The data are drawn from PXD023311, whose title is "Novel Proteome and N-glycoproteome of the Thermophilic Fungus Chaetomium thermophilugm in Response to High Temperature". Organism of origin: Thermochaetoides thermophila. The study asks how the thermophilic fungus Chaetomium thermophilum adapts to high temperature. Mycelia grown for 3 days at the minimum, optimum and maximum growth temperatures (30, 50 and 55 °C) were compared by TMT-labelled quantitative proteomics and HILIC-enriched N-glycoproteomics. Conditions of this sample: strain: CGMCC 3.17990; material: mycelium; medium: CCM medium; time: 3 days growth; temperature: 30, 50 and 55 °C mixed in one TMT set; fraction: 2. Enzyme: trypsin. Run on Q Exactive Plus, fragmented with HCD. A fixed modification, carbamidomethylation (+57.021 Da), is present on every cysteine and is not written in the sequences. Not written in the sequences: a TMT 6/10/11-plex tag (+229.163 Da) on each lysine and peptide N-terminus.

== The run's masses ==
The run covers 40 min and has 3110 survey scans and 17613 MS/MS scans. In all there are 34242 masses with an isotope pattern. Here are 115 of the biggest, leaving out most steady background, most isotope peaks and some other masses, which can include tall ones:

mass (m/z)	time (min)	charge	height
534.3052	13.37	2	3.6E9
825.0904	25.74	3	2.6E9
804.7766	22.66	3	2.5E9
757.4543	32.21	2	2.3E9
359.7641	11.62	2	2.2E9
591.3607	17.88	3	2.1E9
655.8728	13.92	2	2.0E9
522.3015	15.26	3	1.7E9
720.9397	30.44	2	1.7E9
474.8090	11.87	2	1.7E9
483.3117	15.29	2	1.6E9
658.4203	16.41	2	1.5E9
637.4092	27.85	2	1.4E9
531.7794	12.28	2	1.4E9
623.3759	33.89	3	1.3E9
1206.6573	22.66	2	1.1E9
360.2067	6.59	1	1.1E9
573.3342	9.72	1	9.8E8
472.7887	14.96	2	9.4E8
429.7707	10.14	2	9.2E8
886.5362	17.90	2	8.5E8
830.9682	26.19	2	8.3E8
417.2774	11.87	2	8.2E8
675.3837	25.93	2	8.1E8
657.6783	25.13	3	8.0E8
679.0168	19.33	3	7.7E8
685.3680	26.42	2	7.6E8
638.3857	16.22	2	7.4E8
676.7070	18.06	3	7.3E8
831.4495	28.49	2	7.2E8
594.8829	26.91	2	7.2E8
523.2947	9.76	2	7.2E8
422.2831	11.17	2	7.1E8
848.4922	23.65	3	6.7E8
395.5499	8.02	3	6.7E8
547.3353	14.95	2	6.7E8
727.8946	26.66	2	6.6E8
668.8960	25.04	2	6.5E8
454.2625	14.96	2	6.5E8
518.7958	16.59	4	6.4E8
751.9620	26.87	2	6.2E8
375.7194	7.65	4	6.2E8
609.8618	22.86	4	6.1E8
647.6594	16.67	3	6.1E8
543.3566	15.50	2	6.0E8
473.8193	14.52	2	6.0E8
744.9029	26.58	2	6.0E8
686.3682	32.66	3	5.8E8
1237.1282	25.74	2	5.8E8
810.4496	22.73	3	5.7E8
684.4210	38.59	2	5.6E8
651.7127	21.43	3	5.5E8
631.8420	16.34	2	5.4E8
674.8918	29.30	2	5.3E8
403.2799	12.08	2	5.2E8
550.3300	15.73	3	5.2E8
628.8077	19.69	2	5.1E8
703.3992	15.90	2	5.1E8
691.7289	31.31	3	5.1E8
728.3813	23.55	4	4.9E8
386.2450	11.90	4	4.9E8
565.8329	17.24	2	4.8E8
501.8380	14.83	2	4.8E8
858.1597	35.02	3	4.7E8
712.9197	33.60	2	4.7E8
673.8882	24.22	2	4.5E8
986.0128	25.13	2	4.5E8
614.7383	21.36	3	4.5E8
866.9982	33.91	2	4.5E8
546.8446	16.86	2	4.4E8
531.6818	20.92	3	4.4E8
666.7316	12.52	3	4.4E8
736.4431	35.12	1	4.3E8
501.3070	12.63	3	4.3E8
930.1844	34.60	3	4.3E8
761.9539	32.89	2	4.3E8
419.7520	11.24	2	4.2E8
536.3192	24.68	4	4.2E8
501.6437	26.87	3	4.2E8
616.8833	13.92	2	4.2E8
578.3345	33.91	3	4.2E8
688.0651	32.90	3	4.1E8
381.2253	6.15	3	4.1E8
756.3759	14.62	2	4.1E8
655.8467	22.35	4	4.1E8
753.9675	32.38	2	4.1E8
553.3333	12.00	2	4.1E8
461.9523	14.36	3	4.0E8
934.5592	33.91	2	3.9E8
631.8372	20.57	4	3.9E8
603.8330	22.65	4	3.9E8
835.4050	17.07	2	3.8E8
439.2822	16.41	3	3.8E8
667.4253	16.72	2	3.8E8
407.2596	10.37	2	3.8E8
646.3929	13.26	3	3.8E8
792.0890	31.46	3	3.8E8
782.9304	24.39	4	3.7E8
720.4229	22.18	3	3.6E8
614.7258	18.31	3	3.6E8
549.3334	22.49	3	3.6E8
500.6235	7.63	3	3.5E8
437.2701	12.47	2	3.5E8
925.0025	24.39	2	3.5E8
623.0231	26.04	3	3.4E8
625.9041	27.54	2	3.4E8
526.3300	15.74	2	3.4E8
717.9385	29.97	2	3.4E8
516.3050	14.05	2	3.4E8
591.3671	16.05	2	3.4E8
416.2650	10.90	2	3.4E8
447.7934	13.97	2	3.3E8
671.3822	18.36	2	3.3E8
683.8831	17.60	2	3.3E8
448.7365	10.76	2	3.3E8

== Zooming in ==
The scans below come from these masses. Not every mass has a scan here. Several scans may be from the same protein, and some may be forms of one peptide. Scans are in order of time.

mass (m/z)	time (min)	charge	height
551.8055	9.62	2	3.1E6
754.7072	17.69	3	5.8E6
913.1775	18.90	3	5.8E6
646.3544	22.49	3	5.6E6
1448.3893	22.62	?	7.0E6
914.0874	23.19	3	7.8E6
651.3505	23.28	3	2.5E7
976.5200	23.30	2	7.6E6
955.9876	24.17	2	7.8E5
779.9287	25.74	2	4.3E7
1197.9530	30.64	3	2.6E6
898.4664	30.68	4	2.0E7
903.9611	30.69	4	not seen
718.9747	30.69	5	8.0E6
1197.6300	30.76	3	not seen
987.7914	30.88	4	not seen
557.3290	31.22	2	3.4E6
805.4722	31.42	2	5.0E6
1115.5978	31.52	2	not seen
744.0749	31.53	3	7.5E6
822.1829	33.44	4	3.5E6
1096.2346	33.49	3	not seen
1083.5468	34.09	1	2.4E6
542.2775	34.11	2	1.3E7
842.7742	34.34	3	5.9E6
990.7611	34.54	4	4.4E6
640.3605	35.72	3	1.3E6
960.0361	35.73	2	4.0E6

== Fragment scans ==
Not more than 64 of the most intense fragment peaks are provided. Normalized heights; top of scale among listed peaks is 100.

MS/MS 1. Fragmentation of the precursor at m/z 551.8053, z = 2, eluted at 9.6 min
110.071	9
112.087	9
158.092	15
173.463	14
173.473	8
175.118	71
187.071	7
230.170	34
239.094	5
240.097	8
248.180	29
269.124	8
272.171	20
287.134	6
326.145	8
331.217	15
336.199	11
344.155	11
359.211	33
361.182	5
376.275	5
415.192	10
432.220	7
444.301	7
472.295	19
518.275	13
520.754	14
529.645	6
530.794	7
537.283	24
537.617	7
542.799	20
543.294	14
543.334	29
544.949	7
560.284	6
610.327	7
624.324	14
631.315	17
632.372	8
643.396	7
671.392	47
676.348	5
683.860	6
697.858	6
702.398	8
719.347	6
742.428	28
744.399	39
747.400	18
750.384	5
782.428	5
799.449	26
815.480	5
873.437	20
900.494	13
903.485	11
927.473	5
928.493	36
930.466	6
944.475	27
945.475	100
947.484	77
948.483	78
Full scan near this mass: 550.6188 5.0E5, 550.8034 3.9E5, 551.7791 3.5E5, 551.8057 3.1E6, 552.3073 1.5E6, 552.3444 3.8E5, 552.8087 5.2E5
Fragment matches: 112.09 imm(R-NH3), 158.09 y_1-NH3, 175.12 y_1, 187.07 int GE, 230.17 cleaved tag, 287.13 y_2-NH3, 331.22 a_1, 344.16 y_3-NH3, 359.21 b_1, 361.18 y_3, 415.19 y_4-NH3, 432.22 y_4, 444.30 a_2, 472.30 b_2, 542.80 precursor-H2O²⁺, 543.29 precursor-NH3²⁺, 543.33 b_3, 631.32 y_6, 643.40 a_4, 671.39 b_4, 742.43 b_5, 744.40 y_7, 782.43 b_6-NH3, 799.45 b_6, 900.49 a_7, 928.49 b_7
Peptide matches:
* ELAQAGER (0.99)
Protein: non-specific serine/threonine protein kinase (CTHT_0000300, G0RXT3, Chaetomium thermophilum)

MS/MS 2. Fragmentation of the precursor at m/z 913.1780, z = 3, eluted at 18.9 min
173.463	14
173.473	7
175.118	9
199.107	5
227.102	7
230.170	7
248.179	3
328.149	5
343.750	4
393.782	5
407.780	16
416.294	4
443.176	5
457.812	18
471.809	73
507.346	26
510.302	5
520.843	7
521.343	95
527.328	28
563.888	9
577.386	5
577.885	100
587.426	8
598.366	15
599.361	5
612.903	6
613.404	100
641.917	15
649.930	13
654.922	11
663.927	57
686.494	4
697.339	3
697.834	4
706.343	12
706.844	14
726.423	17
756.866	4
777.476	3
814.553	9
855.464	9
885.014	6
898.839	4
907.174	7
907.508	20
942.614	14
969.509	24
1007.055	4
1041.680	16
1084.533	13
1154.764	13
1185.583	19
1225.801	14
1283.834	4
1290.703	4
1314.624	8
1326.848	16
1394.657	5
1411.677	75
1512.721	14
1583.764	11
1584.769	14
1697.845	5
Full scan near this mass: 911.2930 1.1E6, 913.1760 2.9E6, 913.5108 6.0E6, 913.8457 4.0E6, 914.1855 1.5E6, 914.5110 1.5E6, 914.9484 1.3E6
Fragment matches: 175.12 y_1, 199.11 int TP, 227.10 int PE, 230.17 cleaved tag, 328.15 int TPE, 343.75 b_2²⁺, 407.78 b_3²⁺, 443.18 int PETD, 471.81 b_4²⁺, 510.30 y_5-NH3, 521.34 b_5²⁺, 527.33 y_5, 577.89 b_6²⁺, 587.43 b_1, 598.37 y_6, 613.40 b_7²⁺, 654.92 b_8-H2O²⁺, 663.93 b_8²⁺, 686.49 b_2, 697.34 y_13-H2O²⁺, 697.83 y_13-NH3²⁺, 706.34 y_13²⁺, 706.84 y_13²⁺+i, 726.42 y_7, 756.87 y_14²⁺, 814.55 b_3, 855.46 y_8, 885.01 b_12²⁺, 907.17 precursor-H2O³⁺, 907.51 precursor-NH3³⁺, 942.61 b_4, 969.51 y_9, 1041.68 b_5, 1084.53 y_10, 1154.76 b_6, 1185.58 y_11, 1225.80 b_7, 1314.62 y_12, 1326.85 b_8, 1394.66 y_13-NH3, 1411.68 y_13, 1512.72 y_14, 1583.76 y_15, 1584.77 y_15+i
Peptide matches:
* KVQQVLATPETDNEQAPAALR (0.99)
Protein: Glutathione synthetase (CTHT_0023990, G0S540, Chaetomium thermophilum)

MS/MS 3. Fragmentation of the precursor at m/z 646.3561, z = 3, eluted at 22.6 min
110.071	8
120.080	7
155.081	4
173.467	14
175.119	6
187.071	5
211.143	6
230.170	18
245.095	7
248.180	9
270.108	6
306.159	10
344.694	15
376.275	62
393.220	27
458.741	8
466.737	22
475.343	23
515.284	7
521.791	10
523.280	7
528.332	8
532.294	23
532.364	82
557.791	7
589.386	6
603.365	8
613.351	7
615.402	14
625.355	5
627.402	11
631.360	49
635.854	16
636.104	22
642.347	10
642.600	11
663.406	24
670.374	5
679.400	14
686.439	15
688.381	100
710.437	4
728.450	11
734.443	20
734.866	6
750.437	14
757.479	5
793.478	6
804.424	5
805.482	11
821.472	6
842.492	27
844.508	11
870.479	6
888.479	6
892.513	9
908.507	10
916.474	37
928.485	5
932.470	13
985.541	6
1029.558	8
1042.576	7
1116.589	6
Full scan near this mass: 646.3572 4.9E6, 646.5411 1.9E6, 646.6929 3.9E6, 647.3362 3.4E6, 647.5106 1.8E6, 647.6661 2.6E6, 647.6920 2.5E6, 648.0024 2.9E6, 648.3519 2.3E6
Fragment matches: 155.08 int GP, 230.17 cleaved tag, 376.28 y_1, 475.34 y_2, 532.29 b_4, 532.36 y_3, 603.37 a_5, 613.35 b_5-H2O, 615.40 y_4-CH4SO, 631.36 b_5, 670.37 b_6-H2O, 679.40 y_4, 686.44 y_5-CH4SO, 688.38 b_6, 750.44 y_5, 757.48 y_6-CH4SO, 821.47 y_6, 844.51 y_7-CH4SO, 888.48 a_8, 908.51 y_7, 916.47 b_8, 1029.56 b_9, 1116.59 b_10
Peptide matches:
* SGGTVGPMLSAAM(ox)GVK (0.95)
Protein: Aminopeptidase-like protein (CTHT_0065300, G0SG74, Chaetomium thermophilum)

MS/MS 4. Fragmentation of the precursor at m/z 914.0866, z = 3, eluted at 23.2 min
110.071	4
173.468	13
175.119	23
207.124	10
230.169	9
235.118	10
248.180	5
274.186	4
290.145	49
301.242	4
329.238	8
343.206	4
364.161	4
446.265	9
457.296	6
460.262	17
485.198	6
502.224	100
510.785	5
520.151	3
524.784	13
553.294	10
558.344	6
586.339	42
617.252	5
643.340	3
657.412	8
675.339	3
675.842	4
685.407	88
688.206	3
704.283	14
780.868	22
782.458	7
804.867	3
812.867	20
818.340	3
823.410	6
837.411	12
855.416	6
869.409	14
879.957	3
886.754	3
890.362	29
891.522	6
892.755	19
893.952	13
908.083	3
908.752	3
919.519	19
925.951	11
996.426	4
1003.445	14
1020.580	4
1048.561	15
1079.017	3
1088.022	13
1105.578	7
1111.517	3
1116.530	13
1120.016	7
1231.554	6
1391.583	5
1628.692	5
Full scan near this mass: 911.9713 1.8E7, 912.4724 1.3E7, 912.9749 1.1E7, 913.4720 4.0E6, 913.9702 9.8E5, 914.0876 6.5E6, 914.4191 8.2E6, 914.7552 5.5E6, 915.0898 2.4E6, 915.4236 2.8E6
Fragment matches: 110.07 imm(H), 175.12 y_1, 207.12 int PH-CO, 230.17 cleaved tag, 235.12 int PH, 290.15 y_2, 301.24 a_1, 329.24 b_1, 364.16 int PHE, 457.30 b_2, 460.26 b_6²⁺, 485.20 y_4-NH3, 502.22 y_4, 520.15 int PM(ox)CD, 524.78 b_7²⁺, 553.29 b_8²⁺, 558.34 a_3, 586.34 b_3, 617.25 y_5, 657.41 a_4, 675.34 b_10²⁺, 675.84 b_10²⁺+i, 685.41 b_4, 704.28 y_6, 782.46 b_5, 812.87 b_12²⁺, 818.34 y_13²⁺, 869.41 b_13²⁺, 890.36 y_7, 891.52 a_6, 892.76 precursor-CH4SO³⁺, 908.08 precursor-H2O³⁺, 919.52 b_6, 925.95 b_14²⁺, 1003.45 y_8, 1048.56 b_7, 1105.58 b_8, 1116.53 y_9, 1120.02 b_17²⁺, 1231.55 y_10, 1391.58 y_11, 1628.69 y_14-CH4SO
Peptide matches:
* VQEVPHEGPM(ox)CDLLWSDPDDR (0.99)
Protein: Serine/threonine-protein phosphatase (CTHT_0034640, G0S6E6, Chaetomium thermophilum)

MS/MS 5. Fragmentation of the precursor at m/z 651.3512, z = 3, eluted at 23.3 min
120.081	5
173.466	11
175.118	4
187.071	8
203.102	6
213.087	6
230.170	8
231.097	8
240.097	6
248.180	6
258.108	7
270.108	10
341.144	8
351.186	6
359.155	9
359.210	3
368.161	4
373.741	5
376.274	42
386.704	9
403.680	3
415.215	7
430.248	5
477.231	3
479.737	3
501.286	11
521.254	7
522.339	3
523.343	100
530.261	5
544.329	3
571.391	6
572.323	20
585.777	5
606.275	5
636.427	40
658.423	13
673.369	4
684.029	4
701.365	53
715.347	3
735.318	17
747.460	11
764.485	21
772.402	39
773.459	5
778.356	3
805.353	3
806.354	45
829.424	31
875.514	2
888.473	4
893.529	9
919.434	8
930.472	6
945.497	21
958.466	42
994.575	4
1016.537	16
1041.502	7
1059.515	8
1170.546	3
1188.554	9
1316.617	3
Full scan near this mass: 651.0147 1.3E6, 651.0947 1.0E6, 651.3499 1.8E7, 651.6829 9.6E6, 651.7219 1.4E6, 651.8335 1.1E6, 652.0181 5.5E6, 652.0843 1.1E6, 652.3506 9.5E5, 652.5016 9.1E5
Fragment matches: 120.08 imm(F), 187.07 int GE, 203.10 int ET-CO, 213.09 int ET-H2O, 230.17 cleaved tag, 231.10 int ET, 240.10 int EQ-H2O, 258.11 int EQ, 341.14 int TEQ-H2O, 359.16 int TEQ, 359.21 b_1, 376.27 y_1, 430.25 b_2, 501.29 b_3, 523.34 y_2, 544.33 a_4, 572.32 b_4, 636.43 y_3, 673.37 a_5, 701.37 b_5, 747.46 y_4-NH3, 764.49 y_4, 772.40 b_6, 829.42 b_7, 875.51 y_5-H2O, 893.53 y_5, 930.47 a_8, 958.47 b_8, 994.58 y_6, 1041.50 b_9-H2O, 1059.52 b_9, 1170.55 b_10-H2O, 1188.55 b_10, 1316.62 b_11
Peptide matches:
* EAAAEAGETEQLFK (0.99)
Protein: Putative suppressor of profilin protein (CTHT_0036620, G0S7K3, Chaetomium thermophilum)

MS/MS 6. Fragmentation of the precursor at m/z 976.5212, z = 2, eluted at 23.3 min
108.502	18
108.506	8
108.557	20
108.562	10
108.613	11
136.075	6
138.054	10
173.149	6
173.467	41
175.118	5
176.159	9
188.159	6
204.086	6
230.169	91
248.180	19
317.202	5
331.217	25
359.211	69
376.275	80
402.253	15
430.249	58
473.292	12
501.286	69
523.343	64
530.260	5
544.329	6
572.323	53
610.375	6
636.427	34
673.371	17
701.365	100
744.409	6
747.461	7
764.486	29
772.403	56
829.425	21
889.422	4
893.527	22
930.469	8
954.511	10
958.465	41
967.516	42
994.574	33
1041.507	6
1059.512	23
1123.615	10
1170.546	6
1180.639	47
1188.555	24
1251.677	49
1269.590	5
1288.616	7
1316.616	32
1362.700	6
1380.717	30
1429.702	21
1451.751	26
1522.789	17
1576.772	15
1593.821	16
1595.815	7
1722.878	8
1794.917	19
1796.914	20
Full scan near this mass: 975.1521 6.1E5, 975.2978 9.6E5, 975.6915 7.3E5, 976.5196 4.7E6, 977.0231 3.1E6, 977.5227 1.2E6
The same neutral mass as scan 5, in a different charge state and at about the same time. Shared peaks include scan 5's b_10, b_11, y_1, y_2, y_3, y_4, y_5 and y_6.
Fragment matches: 230.17 cleaved tag, 331.22 a_1, 359.21 b_1, 376.28 y_1, 402.25 a_2, 430.25 b_2, 473.29 a_3, 501.29 b_3, 523.34 y_2, 544.33 a_4, 572.32 b_4, 636.43 y_3, 673.37 a_5, 701.37 b_5, 744.41 a_6, 747.46 y_4-NH3, 764.49 y_4, 772.40 b_6, 829.43 b_7, 893.53 y_5, 930.47 a_8, 958.47 b_8, 967.52 precursor-H2O²⁺, 994.57 y_6, 1041.51 b_9-H2O, 1059.51 b_9, 1123.62 y_7, 1170.55 b_10-H2O, 1180.64 y_8, 1188.56 b_10, 1251.68 y_9, 1288.62 a_11, 1316.62 b_11, 1362.70 y_10-H2O, 1380.72 y_10, 1429.70 b_12, 1451.75 y_11, 1522.79 y_12, 1576.77 b_13, 1593.82 y_13
Peptide matches:
* EAAAEAGETEQLFK (0.99)
Protein: Putative suppressor of profilin protein (CTHT_0036620, G0S7K3, Chaetomium thermophilum)

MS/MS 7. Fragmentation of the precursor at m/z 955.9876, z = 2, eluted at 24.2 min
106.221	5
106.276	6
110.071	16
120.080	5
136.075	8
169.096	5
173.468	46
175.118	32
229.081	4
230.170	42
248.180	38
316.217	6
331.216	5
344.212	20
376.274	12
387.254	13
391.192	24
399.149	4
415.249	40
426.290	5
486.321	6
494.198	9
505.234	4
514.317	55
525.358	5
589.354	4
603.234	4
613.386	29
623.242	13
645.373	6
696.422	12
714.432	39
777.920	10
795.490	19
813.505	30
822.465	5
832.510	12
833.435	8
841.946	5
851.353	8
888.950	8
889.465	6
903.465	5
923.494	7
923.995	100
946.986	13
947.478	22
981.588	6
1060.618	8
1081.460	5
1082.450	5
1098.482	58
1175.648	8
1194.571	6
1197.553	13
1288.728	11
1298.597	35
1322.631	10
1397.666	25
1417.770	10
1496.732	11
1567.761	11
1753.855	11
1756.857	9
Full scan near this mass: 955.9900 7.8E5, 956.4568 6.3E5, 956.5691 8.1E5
Fragment matches: 110.07 imm(H), 136.08 imm(Y), 175.12 y_1, 230.17 cleaved tag, 331.22 y_2, 946.99 precursor-NH3²⁺, 1194.57 y_11
Peptide matches:
* GSERGGHSPYGAGHRR as its M+1 isotope (0.15)
* M(ox)LVQFNEIASQETR (0.10)
Different peptides fit this precursor.

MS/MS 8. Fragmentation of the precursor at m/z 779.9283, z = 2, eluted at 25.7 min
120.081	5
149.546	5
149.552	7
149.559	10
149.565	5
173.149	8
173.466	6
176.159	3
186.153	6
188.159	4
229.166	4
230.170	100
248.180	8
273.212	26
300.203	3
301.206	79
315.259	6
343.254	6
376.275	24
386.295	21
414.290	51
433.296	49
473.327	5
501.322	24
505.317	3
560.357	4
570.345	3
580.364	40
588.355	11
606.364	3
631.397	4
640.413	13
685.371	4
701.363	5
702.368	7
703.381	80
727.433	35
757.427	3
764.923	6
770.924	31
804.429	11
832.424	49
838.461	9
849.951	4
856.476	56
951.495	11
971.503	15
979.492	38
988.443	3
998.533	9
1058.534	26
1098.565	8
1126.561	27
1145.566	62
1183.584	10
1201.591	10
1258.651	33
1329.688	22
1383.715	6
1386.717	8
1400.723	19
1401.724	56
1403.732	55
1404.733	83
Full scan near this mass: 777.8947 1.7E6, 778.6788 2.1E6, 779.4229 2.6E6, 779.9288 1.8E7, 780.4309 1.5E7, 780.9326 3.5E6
Fragment matches: 120.08 imm(F), 230.17 cleaved tag, 273.21 a_1, 301.21 b_1, 376.28 y_1, 386.30 a_2, 414.29 b_2, 433.30 y_2, 473.33 a_3, 501.32 b_3, 560.36 a_4, 570.35 b_4-H2O, 580.36 y_3, 588.36 b_4, 685.37 b_5-H2O, 703.38 b_5, 727.43 y_4, 770.92 precursor-H2O²⁺, 804.43 a_6, 832.42 b_6, 838.46 y_5-H2O, 856.48 y_5, 951.50 a_7, 971.50 y_6, 979.49 b_7, 1058.53 y_7, 1098.57 a_8, 1126.56 b_8, 1145.57 y_8, 1183.58 b_9, 1258.65 y_9
Peptide matches:
* AISSDEFFGK (0.99)
Protein: ARF GTPase activator-like protein (CTHT_0038820, G0S3T9, Chaetomium thermophilum)

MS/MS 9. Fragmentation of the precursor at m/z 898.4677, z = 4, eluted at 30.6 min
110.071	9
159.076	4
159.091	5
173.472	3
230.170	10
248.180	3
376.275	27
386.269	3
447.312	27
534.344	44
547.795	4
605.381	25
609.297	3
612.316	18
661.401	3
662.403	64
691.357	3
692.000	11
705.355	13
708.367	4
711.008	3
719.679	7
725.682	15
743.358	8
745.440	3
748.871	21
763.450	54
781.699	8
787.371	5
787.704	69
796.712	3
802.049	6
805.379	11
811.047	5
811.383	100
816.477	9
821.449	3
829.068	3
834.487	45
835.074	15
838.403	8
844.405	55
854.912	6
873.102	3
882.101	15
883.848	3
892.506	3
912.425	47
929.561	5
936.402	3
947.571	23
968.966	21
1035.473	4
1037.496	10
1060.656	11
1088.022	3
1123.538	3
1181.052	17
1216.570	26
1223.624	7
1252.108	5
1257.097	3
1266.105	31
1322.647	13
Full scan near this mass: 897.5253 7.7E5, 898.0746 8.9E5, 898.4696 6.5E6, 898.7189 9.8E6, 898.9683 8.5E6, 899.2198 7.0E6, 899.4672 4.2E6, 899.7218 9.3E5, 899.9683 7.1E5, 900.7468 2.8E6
Fragment matches: 110.07 imm(H), 159.08 int TG, 159.09 imm(W), 230.17 cleaved tag, 376.28 y_1, 386.27 b_1, 447.31 y_2, 534.34 y_3, 547.80 b_7²⁺, 605.38 y_4, 612.32 b_8²⁺, 662.40 y_5, 692.00 b_15³⁺, 705.36 b_9²⁺, 725.68 b_16³⁺, 745.44 y_6-H2O, 748.87 b_10²⁺, 763.45 y_6, 787.70 b_18³⁺, 811.38 b_19³⁺, 816.48 y_7-H2O, 834.49 y_7, 844.41 b_20³⁺, 854.91 b_12²⁺, 882.10 b_21³⁺, 912.43 b_13²⁺, 929.56 y_8-H2O, 947.57 y_8, 968.97 b_14²⁺, 1037.50 b_15²⁺, 1060.66 y_9, 1088.02 b_16²⁺, 1123.54 b_17²⁺, 1181.05 b_18²⁺, 1216.57 b_19²⁺, 1223.62 b_8, 1257.10 b_20-H2O²⁺, 1266.11 b_20²⁺, 1322.65 b_21²⁺
Peptide matches:
* RPFEYATEWSPDDIHTADAVILATGASAK (0.99)
Protein: thioredoxin-disulfide reductase (NADPH) (CTHT_0059240, G0SD78, Chaetomium thermophilum)

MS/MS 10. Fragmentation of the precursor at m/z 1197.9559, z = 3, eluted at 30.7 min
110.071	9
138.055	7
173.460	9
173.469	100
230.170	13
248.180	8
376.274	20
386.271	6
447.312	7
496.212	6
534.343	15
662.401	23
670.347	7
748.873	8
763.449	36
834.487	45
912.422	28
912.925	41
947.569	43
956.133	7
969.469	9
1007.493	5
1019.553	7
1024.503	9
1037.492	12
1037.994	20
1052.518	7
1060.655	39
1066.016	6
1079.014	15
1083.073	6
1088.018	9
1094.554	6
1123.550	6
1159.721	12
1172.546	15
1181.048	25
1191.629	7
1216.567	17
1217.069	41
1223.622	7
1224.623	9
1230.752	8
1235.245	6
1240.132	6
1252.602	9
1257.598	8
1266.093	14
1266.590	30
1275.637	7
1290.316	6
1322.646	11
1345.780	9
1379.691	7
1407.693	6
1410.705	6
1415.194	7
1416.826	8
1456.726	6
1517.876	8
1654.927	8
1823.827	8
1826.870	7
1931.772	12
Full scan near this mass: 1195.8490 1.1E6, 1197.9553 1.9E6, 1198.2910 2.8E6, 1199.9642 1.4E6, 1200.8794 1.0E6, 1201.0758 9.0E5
Fragment matches: 110.07 imm(H), 230.17 cleaved tag, 376.27 y_1, 386.27 b_1, 447.31 y_2, 534.34 y_3, 662.40 y_5, 748.87 b_10²⁺, 763.45 y_6, 834.49 y_7, 912.42 b_13²⁺, 912.93 b_13²⁺+i, 947.57 y_8, 1037.49 b_15²⁺, 1037.99 b_15²⁺+i, 1060.66 y_9, 1079.01 b_16-H2O²⁺, 1083.07 y_20-NH3²⁺, 1088.02 b_16²⁺, 1159.72 y_10, 1172.55 b_18-NH3²⁺, 1181.05 b_18²⁺, 1216.57 b_19²⁺, 1217.07 b_19²⁺+i, 1223.62 b_8, 1224.62 b_8+i, 1230.75 y_11, 1240.13 y_22-H2O²⁺, 1257.60 b_20-NH3²⁺, 1266.09 b_20²⁺, 1266.59 b_20²⁺+i, 1322.65 b_21²⁺, 1345.78 y_12, 1416.83 y_13, 1456.73 b_24-NH3²⁺, 1517.88 y_14, 1654.93 y_15, 1823.83 b_13
Peptide matches:
* RPFEYATEWSPDDIHTADAVILATGASAK as its M+1 isotope (0.99)
Protein: thioredoxin-disulfide reductase (NADPH) (CTHT_0059240, G0SD78, Chaetomium thermophilum)

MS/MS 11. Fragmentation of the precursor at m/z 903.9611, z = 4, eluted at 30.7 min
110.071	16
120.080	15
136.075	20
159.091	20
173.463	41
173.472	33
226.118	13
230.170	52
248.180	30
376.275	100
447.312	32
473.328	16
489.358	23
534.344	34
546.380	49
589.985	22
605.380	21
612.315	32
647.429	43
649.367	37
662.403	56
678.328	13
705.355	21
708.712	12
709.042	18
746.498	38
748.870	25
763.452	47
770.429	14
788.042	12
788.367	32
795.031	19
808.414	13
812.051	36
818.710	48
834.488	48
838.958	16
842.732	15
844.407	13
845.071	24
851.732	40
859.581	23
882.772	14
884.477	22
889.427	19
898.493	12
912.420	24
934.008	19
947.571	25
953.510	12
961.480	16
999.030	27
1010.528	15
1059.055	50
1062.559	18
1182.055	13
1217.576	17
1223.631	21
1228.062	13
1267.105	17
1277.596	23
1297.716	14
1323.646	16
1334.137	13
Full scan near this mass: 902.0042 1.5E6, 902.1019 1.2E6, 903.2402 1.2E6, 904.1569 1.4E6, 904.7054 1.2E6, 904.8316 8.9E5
Against scan 9, the neutral mass is about 21.97 Da heavier. Shared peaks include scan 9's y_1, y_2, y_3, y_4, y_5, y_6, y_7 and y_8. Moved by the same mass, divided by the ion's charge: scan 9's b_18³⁺ to 795.03, b_19³⁺ to 818.71, b_20³⁺ to 851.73, b_21³⁺ to 889.43.
Fragment matches: 110.07 imm(H), 120.08 imm(F), 136.08 imm(Y), 159.09 imm(W), 230.17 cleaved tag, 376.28 y_1, 447.31 y_2, 534.34 y_3, 605.38 y_4, 612.32 b_8²⁺, 662.40 y_5, 705.36 b_9²⁺, 748.87 b_10²⁺, 763.45 y_6, 770.43 y_14²⁺, 795.03 b_18³⁺, 818.71 b_19³⁺, 834.49 y_7, 838.96 y_15²⁺, 851.73 b_20³⁺, 889.43 b_21³⁺, 912.42 b_13²⁺, 947.57 y_8, 1010.53 y_18²⁺, 1059.06 y_19²⁺, 1223.63 b_8
Peptide matches:
* RPFEYATEWSPDDIHTADAVILATGASAK, carrying a sodium ion in place of a proton (+21.982 Da) at an undetermined site (0.90)
Protein: thioredoxin-disulfide reductase (NADPH) (CTHT_0059240, G0SD78, Chaetomium thermophilum)

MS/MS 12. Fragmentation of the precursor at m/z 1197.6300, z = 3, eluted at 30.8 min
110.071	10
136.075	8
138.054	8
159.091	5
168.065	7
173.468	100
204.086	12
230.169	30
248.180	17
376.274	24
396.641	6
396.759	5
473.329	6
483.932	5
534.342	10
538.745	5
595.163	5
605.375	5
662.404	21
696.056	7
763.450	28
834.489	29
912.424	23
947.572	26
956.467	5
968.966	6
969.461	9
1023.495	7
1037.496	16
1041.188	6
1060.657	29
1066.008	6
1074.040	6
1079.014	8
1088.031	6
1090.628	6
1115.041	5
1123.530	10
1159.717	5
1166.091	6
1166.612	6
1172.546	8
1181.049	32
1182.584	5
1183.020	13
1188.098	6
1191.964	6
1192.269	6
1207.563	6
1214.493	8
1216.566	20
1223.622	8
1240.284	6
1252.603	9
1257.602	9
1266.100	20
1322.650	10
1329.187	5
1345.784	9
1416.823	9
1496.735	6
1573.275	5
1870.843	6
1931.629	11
The same neutral mass as scan 9, at another charge and at about the same time. Shared peaks include scan 9's y_1, y_3, y_4, y_5, y_6, y_7, y_8 and y_9.
Fragment matches: 110.07 imm(H), 136.08 imm(Y), 159.09 imm(W), 230.17 cleaved tag, 376.27 y_1, 534.34 y_3, 605.38 y_4, 662.40 y_5, 763.45 y_6, 834.49 y_7, 912.42 b_13²⁺, 947.57 y_8, 968.97 b_14²⁺, 969.46 b_14²⁺+i, 1037.50 b_15²⁺, 1060.66 y_9, 1079.01 b_16-H2O²⁺, 1088.03 b_16²⁺, 1123.53 b_17²⁺, 1159.72 y_10, 1172.55 b_18-NH3²⁺, 1181.05 b_18²⁺, 1207.56 b_19-H2O²⁺, 1216.57 b_19²⁺, 1223.62 b_8, 1257.60 b_20-NH3²⁺, 1266.10 b_20²⁺, 1322.65 b_21²⁺, 1345.78 y_12, 1416.82 y_13, 1496.74 b_10
Peptide matches:
* RPFEYATEWSPDDIHTADAVILATGASAK (0.90)
Protein: thioredoxin-disulfide reductase (NADPH) (CTHT_0059240, G0SD78, Chaetomium thermophilum)

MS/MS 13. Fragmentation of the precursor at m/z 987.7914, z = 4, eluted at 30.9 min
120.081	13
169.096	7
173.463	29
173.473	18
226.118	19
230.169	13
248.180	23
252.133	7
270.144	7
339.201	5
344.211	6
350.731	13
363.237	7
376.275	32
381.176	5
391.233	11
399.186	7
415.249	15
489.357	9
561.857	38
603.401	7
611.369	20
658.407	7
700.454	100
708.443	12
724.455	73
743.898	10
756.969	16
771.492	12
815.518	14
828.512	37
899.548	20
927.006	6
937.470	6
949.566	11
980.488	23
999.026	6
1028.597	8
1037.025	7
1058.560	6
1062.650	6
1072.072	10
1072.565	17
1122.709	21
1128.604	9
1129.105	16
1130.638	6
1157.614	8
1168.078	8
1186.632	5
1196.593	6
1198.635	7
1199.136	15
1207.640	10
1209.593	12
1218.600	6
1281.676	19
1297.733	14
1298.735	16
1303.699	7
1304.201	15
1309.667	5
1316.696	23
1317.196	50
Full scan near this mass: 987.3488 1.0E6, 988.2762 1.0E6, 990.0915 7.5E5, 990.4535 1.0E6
Fragment matches: 120.08 imm(F), 230.17 cleaved tag, 339.20 int LPQ, 350.73 y_4-H2O²⁺, 376.28 y_1, 391.23 int PPPV, 489.36 y_2, 561.86 y_8²⁺, 700.45 y_4-H2O, 708.44 y_11²⁺, 743.90 b_11²⁺, 756.97 y_12²⁺, 815.52 y_5, 980.49 b_16²⁺, 1037.03 b_17²⁺, 1122.71 y_8, 1168.08 b_19²⁺, 1209.59 b_20-H2O²⁺, 1218.60 b_20²⁺
Peptide matches:
* DHQPARPNLLN(deam)GTAEDIFDTPPPVPPLPQTIK (0.75)
* DHQPARPN(deam)LLNGTAEDIFDTPPPVPPLPQTIK (0.10)
The fragments leave the site open.
Protein: Putative suppressor of profilin protein (CTHT_0036620, G0S7K3, Chaetomium thermophilum)

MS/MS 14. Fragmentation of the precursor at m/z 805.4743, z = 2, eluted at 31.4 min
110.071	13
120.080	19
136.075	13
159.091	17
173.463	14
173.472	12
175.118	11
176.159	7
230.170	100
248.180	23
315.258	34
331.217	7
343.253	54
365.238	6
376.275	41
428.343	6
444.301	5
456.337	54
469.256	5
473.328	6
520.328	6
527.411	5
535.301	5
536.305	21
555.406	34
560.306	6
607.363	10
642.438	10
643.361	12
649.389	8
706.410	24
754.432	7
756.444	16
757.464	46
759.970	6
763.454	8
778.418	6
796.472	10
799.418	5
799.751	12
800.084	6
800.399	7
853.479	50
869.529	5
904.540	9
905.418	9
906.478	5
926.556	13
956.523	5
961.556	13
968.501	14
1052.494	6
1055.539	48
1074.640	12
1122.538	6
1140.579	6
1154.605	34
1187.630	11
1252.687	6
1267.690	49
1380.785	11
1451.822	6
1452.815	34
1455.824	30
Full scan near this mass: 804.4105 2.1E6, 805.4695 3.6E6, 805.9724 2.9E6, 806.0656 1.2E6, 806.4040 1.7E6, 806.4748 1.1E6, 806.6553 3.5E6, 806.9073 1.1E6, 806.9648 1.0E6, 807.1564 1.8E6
Fragment matches: 120.08 imm(F), 230.17 cleaved tag, 315.26 a_1, 343.25 b_1, 376.28 y_1, 428.34 a_2, 456.34 b_2, 527.41 a_3, 536.31 y_2, 555.41 b_3, 642.44 b_4, 649.39 y_3, 706.41 y_4, 757.46 b_5, 796.47 precursor-H2O²⁺, 853.48 y_5, 904.54 b_6, 961.56 b_7, 968.50 y_6, 1055.54 y_7, 1074.64 b_8, 1154.61 y_8, 1267.69 y_9
Peptide matches:
* ILVSDFGLCK (0.99)
Protein: non-specific serine/threonine protein kinase (CTHT_0000300, G0RXT3, Chaetomium thermophilum)

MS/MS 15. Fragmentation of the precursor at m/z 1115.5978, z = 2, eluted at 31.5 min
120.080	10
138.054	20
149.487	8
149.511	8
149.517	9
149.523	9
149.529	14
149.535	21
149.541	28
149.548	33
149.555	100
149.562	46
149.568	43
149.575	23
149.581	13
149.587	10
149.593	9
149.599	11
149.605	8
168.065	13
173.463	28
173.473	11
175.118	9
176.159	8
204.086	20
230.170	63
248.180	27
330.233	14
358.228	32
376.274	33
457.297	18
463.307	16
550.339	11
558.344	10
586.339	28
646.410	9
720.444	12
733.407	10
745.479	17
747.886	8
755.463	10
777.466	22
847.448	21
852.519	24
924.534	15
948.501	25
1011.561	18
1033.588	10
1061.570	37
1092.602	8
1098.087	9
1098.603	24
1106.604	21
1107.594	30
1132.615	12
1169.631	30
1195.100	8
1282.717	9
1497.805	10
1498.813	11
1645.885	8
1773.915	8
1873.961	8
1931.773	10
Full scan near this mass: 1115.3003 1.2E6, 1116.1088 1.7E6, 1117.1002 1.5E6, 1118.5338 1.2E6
Fragment matches: 120.08 imm(F), 230.17 cleaved tag, 330.23 a_1, 358.23 b_1, 376.27 y_1, 457.30 b_2, 463.31 y_2, 550.34 y_3, 558.34 a_3, 586.34 b_3, 720.44 y_5, 733.41 b_4, 777.47 y_6, 847.45 b_5, 924.53 y_7, 948.50 b_6, 1011.56 y_8, 1033.59 a_7, 1061.57 b_7, 1098.60 y_9, 1106.60 precursor-H2O²⁺, 1132.62 b_8, 1169.63 y_10, 1282.72 y_11, 1497.81 y_13, 1498.81 y_13+i, 1773.92 y_15
Peptide matches:
* QVEFNTIASSFGGLSSK (0.90)
Protein: Glutathione synthetase (CTHT_0023990, G0S540, Chaetomium thermophilum)

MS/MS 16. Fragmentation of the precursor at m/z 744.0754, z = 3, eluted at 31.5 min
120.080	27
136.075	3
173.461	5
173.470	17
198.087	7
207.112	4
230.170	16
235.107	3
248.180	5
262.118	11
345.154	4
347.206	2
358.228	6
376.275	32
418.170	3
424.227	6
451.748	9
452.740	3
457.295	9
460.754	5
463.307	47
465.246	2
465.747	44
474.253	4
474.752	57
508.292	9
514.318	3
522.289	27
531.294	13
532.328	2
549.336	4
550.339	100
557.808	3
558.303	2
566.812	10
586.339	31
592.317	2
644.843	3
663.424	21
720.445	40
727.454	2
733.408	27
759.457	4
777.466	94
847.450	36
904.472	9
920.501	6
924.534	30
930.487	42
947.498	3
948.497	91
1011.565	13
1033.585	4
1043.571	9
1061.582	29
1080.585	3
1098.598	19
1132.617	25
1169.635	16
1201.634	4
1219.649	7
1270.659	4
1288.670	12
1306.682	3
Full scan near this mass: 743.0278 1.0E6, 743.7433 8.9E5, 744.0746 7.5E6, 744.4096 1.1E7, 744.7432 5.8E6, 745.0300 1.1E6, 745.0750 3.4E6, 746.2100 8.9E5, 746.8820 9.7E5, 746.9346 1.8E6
The same neutral mass as scan 15, at another charge and at about the same time. The peaks in common include that scan's y_2, y_3, y_5, y_6, y_7, y_8, y_9 and y_10.
Fragment matches: 120.08 imm(F), 207.11 int SF-CO, 230.17 cleaved tag, 235.11 int SF, 262.12 int FN, 358.23 b_1, 376.28 y_1, 457.30 b_2, 463.31 y_2, 532.33 y_3-H2O, 550.34 y_3, 586.34 b_3, 663.42 y_4, 720.45 y_5, 733.41 b_4, 759.46 y_6-H2O, 777.47 y_6, 847.45 b_5, 920.50 a_6, 924.53 y_7, 930.49 b_6-H2O, 948.50 b_6, 1011.57 y_8, 1033.59 a_7, 1043.57 b_7-H2O, 1061.58 b_7, 1080.59 y_9-H2O, 1098.60 y_9, 1132.62 b_8, 1169.64 y_10, 1201.63 b_9-H2O, 1219.65 b_9, 1288.67 b_10-H2O, 1306.68 b_10
Peptide matches:
* QVEFNTIASSFGGLSSK (0.99)
Protein: Glutathione synthetase (CTHT_0023990, G0S540, Chaetomium thermophilum)

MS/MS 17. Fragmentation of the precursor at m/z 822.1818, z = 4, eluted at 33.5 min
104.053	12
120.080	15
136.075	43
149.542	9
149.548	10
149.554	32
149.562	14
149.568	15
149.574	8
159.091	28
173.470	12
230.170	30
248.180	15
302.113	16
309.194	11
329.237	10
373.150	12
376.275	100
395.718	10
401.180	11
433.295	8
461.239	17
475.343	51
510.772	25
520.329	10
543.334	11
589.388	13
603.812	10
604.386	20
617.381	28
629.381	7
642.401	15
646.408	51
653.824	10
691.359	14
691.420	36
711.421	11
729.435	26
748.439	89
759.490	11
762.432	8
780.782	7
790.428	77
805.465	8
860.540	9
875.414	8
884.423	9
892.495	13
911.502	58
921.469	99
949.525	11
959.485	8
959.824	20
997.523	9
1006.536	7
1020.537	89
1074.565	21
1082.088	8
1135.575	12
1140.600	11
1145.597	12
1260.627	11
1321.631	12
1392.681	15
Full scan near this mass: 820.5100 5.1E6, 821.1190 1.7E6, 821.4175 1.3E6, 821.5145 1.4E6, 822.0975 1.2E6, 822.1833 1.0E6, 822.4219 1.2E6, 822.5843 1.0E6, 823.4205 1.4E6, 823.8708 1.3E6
Fragment matches: 120.08 imm(F), 136.08 imm(Y), 230.17 cleaved tag, 329.24 b_1, 376.28 y_1, 475.34 y_2, 543.33 b_3, 589.39 y_3, 629.38 y_4-NH3, 642.40 b_4, 646.41 y_4, 711.42 b_5-H2O, 729.44 b_5, 759.49 y_5, 860.54 y_6, 892.50 b_6, 949.53 b_7, 1006.54 b_8, 1135.58 b_9
Peptide matches:
* VVDVSYGGENGFNQAIELSSETLGNVK as its M+1 isotope (0.85)
* VVDVSYGGENGFN(deam)QAIELSSETLGNVK (0.05)
* VVDVSYGGEN(deam)GFNQAIELSSETLGNVK (0.05)
A deamidated peptide is hard to tell from a heavier isotope of the unmodified one.
Protein: Eukaryotic peptide chain release factor subunit 1-like protein (CTHT_0023060, G0S4P5, Chaetomium thermophilum)

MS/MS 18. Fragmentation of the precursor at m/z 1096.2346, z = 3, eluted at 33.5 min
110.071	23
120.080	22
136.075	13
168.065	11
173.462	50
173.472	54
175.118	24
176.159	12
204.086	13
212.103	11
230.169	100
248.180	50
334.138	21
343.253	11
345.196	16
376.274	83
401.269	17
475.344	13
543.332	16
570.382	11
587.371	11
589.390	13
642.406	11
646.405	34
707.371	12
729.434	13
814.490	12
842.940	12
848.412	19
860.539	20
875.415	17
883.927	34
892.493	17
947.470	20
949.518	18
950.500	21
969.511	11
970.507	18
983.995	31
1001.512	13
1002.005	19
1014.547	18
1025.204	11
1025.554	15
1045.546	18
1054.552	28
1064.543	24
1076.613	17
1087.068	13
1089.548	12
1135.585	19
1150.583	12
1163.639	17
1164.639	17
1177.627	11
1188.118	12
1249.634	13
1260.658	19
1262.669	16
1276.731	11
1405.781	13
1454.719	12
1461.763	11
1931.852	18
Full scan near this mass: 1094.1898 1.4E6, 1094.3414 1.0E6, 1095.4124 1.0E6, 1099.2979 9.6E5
Fragment matches: 120.08 imm(F), 136.08 imm(Y), 230.17 cleaved tag, 376.27 y_1, 475.34 y_2, 543.33 b_3, 589.39 y_3, 642.41 b_4, 646.41 y_4, 729.43 b_5, 860.54 y_6, 892.49 b_6, 949.52 b_7, 1076.61 y_8, 1135.59 b_9, 1163.64 y_9, 1164.64 y_9+i, 1188.12 y_21-H2O²⁺, 1249.63 b_10, 1276.73 y_10, 1405.78 y_11
Peptide matches:
* VVDVSYGGENGFNQAIELSSETLGNVK as its M+2 isotope (0.75)
* VVDVSYGGEN(deam)GFNQAIELSSETLGNVK as its M+1 isotope (0.15)
* VVDVSYGGENGFN(deam)QAIELSSETLGNVK as its M+1 isotope (0.05)
A deamidated peptide is hard to tell from a heavier isotope of the unmodified one.
Protein: Eukaryotic peptide chain release factor subunit 1-like protein (CTHT_0023060, G0S4P5, Chaetomium thermophilum)

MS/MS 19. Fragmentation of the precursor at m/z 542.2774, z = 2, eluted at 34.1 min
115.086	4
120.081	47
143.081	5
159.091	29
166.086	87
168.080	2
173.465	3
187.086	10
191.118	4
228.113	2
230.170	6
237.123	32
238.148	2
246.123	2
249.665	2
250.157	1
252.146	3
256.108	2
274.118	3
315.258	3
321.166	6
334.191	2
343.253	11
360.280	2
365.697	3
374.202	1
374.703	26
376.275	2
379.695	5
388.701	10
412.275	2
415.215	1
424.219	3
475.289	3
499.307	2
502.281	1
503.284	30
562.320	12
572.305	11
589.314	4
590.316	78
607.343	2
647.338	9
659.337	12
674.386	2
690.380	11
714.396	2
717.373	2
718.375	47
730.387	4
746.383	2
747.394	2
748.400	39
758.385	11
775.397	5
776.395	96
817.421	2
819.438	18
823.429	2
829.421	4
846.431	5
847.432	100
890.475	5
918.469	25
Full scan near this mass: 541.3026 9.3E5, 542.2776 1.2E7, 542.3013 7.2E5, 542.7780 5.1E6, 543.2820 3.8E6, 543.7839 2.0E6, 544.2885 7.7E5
Fragment matches: 115.09 int AA-CO, 120.08 imm(F), 143.08 int AA, 159.09 imm(W), 166.09 y_1, 230.17 cleaved tag, 237.12 y_2, 246.12 int SW-CO, 256.11 int SW-H2O, 274.12 int SW, 315.26 a_1, 343.25 b_1, 475.29 a_2, 503.28 b_2, 562.32 a_3, 572.31 b_3-H2O, 590.32 b_3, 748.40 a_4, 758.39 b_4-H2O, 776.40 b_4, 819.44 a_5, 829.42 b_5-H2O, 847.43 b_5, 890.48 a_6, 918.47 b_6
Peptide matches:
* LCSWAAF (0.99)
Protein: Aminopeptidase-like protein (CTHT_0065300, G0SG74, Chaetomium thermophilum)

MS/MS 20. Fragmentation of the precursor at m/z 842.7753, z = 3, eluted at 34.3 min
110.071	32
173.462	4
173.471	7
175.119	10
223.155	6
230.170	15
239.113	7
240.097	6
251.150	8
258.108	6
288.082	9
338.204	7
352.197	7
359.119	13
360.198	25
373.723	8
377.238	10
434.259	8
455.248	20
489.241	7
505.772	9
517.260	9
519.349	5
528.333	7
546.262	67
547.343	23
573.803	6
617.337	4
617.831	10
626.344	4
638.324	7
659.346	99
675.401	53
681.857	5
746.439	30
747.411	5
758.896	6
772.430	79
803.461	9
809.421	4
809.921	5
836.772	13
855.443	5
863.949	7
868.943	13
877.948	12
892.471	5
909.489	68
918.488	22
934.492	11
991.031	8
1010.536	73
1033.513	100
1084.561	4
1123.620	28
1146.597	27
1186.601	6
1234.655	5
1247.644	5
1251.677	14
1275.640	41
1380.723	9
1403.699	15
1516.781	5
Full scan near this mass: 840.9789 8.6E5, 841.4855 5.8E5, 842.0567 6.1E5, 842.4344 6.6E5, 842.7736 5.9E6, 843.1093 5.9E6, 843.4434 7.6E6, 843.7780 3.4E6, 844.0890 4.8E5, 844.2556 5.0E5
Fragment matches: 110.07 imm(H), 175.12 y_1, 223.16 int HL-CO, 230.17 cleaved tag, 239.11 int TH, 240.10 int EQ-H2O, 251.15 int HL, 258.11 int EQ, 288.08 int GDD, 352.20 int LTH, 359.12 int AGDD, 360.20 y_4, 377.24 b_1, 434.26 b_2, 455.25 y_9²⁺, 489.24 y_5, 505.77 y_10²⁺, 519.35 a_3, 546.26 y_6, 547.34 b_3, 617.34 y_12-H2O²⁺, 617.83 y_12-NH3²⁺, 626.34 y_12²⁺, 659.35 y_7, 675.40 b_4, 681.86 y_13-H2O²⁺, 746.44 b_5, 747.41 y_14²⁺, 772.43 y_8, 803.46 b_6, 836.77 precursor-H2O³⁺, 868.94 b_14-H2O²⁺, 877.95 b_14²⁺, 909.49 y_9, 918.49 b_7, 934.49 b_15²⁺, 991.03 b_16²⁺, 1010.54 y_10, 1033.51 b_8, 1123.62 y_11, 1146.60 b_9, 1234.66 y_12-NH3, 1247.64 a_10, 1251.68 y_12, 1275.64 b_10, 1380.72 y_13, 1403.70 b_11, 1516.78 b_12
Peptide matches:
* FGLQAGDDLEQLTHLLGEGAGR (0.99)
Protein: ARF GTPase activator-like protein (CTHT_0038820, G0S3T9, Chaetomium thermophilum)

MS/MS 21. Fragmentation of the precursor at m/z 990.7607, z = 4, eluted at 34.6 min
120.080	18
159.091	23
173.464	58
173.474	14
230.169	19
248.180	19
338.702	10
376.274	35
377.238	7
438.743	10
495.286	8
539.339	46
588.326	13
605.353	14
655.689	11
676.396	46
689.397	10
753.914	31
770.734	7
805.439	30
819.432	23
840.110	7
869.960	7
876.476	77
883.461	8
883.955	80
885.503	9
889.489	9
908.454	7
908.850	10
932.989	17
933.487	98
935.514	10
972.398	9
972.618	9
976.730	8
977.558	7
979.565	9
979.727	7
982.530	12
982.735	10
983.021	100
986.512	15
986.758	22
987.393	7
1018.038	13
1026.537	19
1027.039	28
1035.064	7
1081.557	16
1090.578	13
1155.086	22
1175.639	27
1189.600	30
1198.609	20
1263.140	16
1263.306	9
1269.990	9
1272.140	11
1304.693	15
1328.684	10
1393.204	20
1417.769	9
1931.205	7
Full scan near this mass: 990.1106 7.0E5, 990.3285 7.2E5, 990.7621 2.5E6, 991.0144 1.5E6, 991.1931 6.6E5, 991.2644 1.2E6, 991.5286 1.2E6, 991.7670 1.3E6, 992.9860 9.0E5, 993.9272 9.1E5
Fragment matches: 120.08 imm(F), 159.09 imm(W), 230.17 cleaved tag, 338.70 y_3²⁺, 376.27 y_1, 377.24 b_1, 438.74 y_5²⁺, 495.29 y_6²⁺, 539.34 y_2, 588.33 y_7²⁺, 605.35 b_3, 676.40 y_3, 689.40 b_8²⁺, 753.91 b_9²⁺, 805.44 y_4, 819.43 b_10²⁺, 876.48 y_5, 883.96 b_11²⁺, 933.49 b_12²⁺, 983.02 b_13²⁺, 986.51 precursor-NH3⁴⁺, 986.76 precursor-NH3⁴⁺+i, 1018.04 b_14-NH3²⁺, 1026.54 b_14²⁺, 1027.04 b_14²⁺+i, 1081.56 b_15-H2O²⁺, 1090.58 b_15²⁺, 1155.09 b_16²⁺, 1175.64 y_7, 1189.60 b_17-H2O²⁺, 1198.61 b_17²⁺, 1263.14 b_18-H2O²⁺, 1272.14 b_18²⁺, 1304.69 y_8, 1328.68 b_19²⁺, 1393.20 b_20²⁺, 1417.77 y_9
Peptide matches:
* FIDKETGQEMEVVSQESFLEWIAEHYK (0.99)
Protein: Eukaryotic peptide chain release factor subunit 1-like protein (CTHT_0023060, G0S4P5, Chaetomium thermophilum)

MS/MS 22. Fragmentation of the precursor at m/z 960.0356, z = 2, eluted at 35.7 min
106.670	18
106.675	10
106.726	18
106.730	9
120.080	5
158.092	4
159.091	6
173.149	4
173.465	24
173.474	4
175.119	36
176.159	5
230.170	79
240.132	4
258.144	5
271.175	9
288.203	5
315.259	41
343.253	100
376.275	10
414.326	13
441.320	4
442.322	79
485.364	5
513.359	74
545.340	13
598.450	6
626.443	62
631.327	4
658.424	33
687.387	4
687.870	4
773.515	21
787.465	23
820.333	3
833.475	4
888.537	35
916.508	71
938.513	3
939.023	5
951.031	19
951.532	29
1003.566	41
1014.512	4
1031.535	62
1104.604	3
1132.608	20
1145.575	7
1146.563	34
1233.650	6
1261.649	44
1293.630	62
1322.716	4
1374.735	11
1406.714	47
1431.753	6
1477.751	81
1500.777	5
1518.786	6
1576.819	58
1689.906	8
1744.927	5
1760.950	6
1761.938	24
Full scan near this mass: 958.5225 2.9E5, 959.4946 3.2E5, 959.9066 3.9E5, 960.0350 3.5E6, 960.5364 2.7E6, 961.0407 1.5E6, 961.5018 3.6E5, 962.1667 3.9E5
Fragment matches: 120.08 imm(F), 158.09 y_1-NH3, 175.12 y_1, 230.17 cleaved tag, 240.13 int IGS-H2O, 258.14 int IGS, 271.18 y_2-NH3, 288.20 y_2, 315.26 a_1, 343.25 b_1, 414.33 a_2, 442.32 b_2, 485.36 a_3, 513.36 b_3, 545.34 y_5, 598.45 a_4, 626.44 b_4, 658.42 y_6, 773.52 b_5, 787.47 y_7, 888.54 b_6, 916.51 y_8, 951.03 precursor-H2O²⁺, 951.53 precursor-NH3²⁺, 1003.57 b_7, 1014.51 y_9-NH3, 1031.54 y_9, 1132.61 b_8, 1146.56 y_10, 1233.65 a_9, 1261.65 b_9, 1293.63 y_11, 1374.74 b_10, 1406.71 y_12, 1431.75 b_11, 1477.75 y_13, 1500.78 b_12-H2O, 1518.79 b_12, 1576.82 y_14
Peptide matches:
* LVALFDDEEIGSLLR (0.99)
Protein: Aminopeptidase-like protein (CTHT_0065300, G0SG74, Chaetomium thermophilum)

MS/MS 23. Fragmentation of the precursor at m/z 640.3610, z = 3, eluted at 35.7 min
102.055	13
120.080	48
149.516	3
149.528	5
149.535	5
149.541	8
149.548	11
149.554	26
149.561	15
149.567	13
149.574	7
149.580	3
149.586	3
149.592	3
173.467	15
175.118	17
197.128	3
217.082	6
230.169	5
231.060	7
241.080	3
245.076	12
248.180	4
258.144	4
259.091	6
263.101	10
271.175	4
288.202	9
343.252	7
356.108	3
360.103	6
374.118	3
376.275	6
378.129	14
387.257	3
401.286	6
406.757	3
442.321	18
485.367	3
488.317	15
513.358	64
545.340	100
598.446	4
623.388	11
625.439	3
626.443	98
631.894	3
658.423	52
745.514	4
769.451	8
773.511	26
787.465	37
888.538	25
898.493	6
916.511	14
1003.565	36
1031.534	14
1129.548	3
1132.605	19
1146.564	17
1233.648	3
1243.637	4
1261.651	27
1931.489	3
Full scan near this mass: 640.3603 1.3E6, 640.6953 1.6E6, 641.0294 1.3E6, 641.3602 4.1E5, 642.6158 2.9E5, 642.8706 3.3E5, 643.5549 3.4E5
Same neutral mass as scan 22, in a different charge state and at about the same time. The peaks in common include that scan's y_1, y_2, y_5, y_6, y_7, y_8, y_9 and y_10.
Fragment matches: 102.06 imm(E), 120.08 imm(F), 175.12 y_1, 217.08 int DE-CO, 230.17 cleaved tag, 231.06 int DD, 241.08 int EE-H2O, 245.08 int DE, 258.14 int IGS, 259.09 int EE, 263.10 int FD, 271.18 y_2-NH3, 288.20 y_2, 343.25 b_1, 356.11 int DEE-H2O, 360.10 int DDE, 374.12 int DEE, 378.13 int FDD, 401.29 y_3, 442.32 b_2, 485.37 a_3, 488.32 y_4, 513.36 b_3, 545.34 y_5, 598.45 a_4, 626.44 b_4, 658.42 y_6, 745.51 a_5, 769.45 y_7-H2O, 773.51 b_5, 787.47 y_7, 888.54 b_6, 898.49 y_8-H2O, 916.51 y_8, 1003.57 b_7, 1031.53 y_9, 1132.61 b_8, 1146.56 y_10, 1233.65 a_9, 1243.64 b_9-H2O, 1261.65 b_9
Peptide matches:
* LVALFDDEEIGSLLR (0.99)
Protein: Aminopeptidase-like protein (CTHT_0065300, G0SG74, Chaetomium thermophilum)

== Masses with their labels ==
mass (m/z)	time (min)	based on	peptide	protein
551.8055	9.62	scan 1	ELAQAGER	non-specific serine/threonine protein kinase (G0RXT3)
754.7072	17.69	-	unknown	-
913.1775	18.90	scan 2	KVQQVLATPETDNEQAPAALR	Glutathione synthetase (G0S540)
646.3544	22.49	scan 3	SGGTVGPMLSAAM(ox)GVK	Aminopeptidase-like protein (G0SG74)
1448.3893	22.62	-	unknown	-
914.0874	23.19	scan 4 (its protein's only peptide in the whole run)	VQEVPHEGPM(ox)CDLLWSDPDDR	Serine/threonine-protein phosphatase (G0S6E6) (rests on one peptide)
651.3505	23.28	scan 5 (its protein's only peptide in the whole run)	EAAAEAGETEQLFK	Putative suppressor of profilin protein (G0S7K3) (rests on one peptide)
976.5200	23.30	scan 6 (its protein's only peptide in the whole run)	EAAAEAGETEQLFK	Putative suppressor of profilin protein (G0S7K3) (rests on one peptide)
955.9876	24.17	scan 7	GSERGGHSPYGAGHRR as its M+1 isotope (only a guess)	-
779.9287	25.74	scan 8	AISSDEFFGK	ARF GTPase activator-like protein (G0S3T9)
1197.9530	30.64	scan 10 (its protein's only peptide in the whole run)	RPFEYATEWSPDDIHTADAVILATGASAK as its M+1 isotope	thioredoxin-disulfide reductase (NADPH) (G0SD78) (rests on one peptide)
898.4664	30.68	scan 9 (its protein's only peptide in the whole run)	RPFEYATEWSPDDIHTADAVILATGASAK	thioredoxin-disulfide reductase (NADPH) (G0SD78) (rests on one peptide)
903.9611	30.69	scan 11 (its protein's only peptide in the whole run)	RPFEYATEWSPDDIHTADAVILATGASAK with a sodium ion in place of a proton (+21.982 Da) (unlocalised)	thioredoxin-disulfide reductase (NADPH) (G0SD78) (rests on one peptide)
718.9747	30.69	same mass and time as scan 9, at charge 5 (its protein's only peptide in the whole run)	RPFEYATEWSPDDIHTADAVILATGASAK	thioredoxin-disulfide reductase (NADPH) (G0SD78) (rests on one peptide)
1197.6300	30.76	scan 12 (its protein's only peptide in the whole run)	RPFEYATEWSPDDIHTADAVILATGASAK	thioredoxin-disulfide reductase (NADPH) (G0SD78) (rests on one peptide)
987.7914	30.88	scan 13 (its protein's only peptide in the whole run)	DHQPARPNLLN(deam)GTAEDIFDTPPPVPPLPQTIK (site uncertain)	Putative suppressor of profilin protein (G0S7K3) (rests on one peptide)
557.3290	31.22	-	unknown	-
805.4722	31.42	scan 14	ILVSDFGLCK	non-specific serine/threonine protein kinase (G0RXT3)
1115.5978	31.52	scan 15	QVEFNTIASSFGGLSSK	Glutathione synthetase (G0S540)
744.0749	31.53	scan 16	QVEFNTIASSFGGLSSK	Glutathione synthetase (G0S540)
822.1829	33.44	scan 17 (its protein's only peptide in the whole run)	VVDVSYGGENGFNQAIELSSETLGNVK as its M+1 isotope	Eukaryotic peptide chain release factor subunit 1-like protein (G0S4P5) (rests on one peptide)
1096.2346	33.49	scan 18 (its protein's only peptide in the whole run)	VVDVSYGGENGFNQAIELSSETLGNVK as its M+2 isotope (uncertain)	Eukaryotic peptide chain release factor subunit 1-like protein (G0S4P5) (rests on one peptide)
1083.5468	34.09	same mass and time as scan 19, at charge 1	LCSWAAF	Aminopeptidase-like protein (G0SG74)
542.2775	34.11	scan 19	LCSWAAF	Aminopeptidase-like protein (G0SG74)
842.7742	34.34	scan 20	FGLQAGDDLEQLTHLLGEGAGR	ARF GTPase activator-like protein (G0S3T9)
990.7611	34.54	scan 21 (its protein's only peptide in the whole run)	FIDKETGQEMEVVSQESFLEWIAEHYK	Eukaryotic peptide chain release factor subunit 1-like protein (G0S4P5) (rests on one peptide)
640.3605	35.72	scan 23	LVALFDDEEIGSLLR	Aminopeptidase-like protein (G0SG74)
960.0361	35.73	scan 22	LVALFDDEEIGSLLR	Aminopeptidase-like protein (G0SG74)

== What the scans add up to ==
- Scans 1 and 14: 2 peptides of non-specific serine/threonine protein kinase (CTHT_0000300, G0RXT3, Chaetomium thermophilum). These scans cover residues 901-908 and 951-960 of its 1250 residues.
- Scans 2, 15 and 16: 2 peptides of Glutathione synthetase (CTHT_0023990, G0S540, Chaetomium thermophilum). These scans cover residues 148-164 and 330-350 of its 508 residues.
- Scans 3, 19, 22 and 23: 3 peptides of Aminopeptidase-like protein (CTHT_0065300, G0SG74, Chaetomium thermophilum). These scans cover residues 309-315, 332-346 and 458-473 of its 519 residues.
- Scans 5, 6 and 13: 2 peptides of Putative suppressor of profilin protein (CTHT_0036620, G0S7K3, Chaetomium thermophilum). These scans cover residues 387-418 and 444-457 of its 867 residues.
- Scans 8 and 20: 2 peptides of ARF GTPase activator-like protein (CTHT_0038820, G0S3T9, Chaetomium thermophilum). These scans cover residues 392-401 and 462-483 of its 494 residues.
- Scans 17, 18 and 21: 2 peptides of Eukaryotic peptide chain release factor subunit 1-like protein (CTHT_0023060, G0S4P5, Chaetomium thermophilum). These scans cover residues 254-280 and 357-383 of its 434 residues.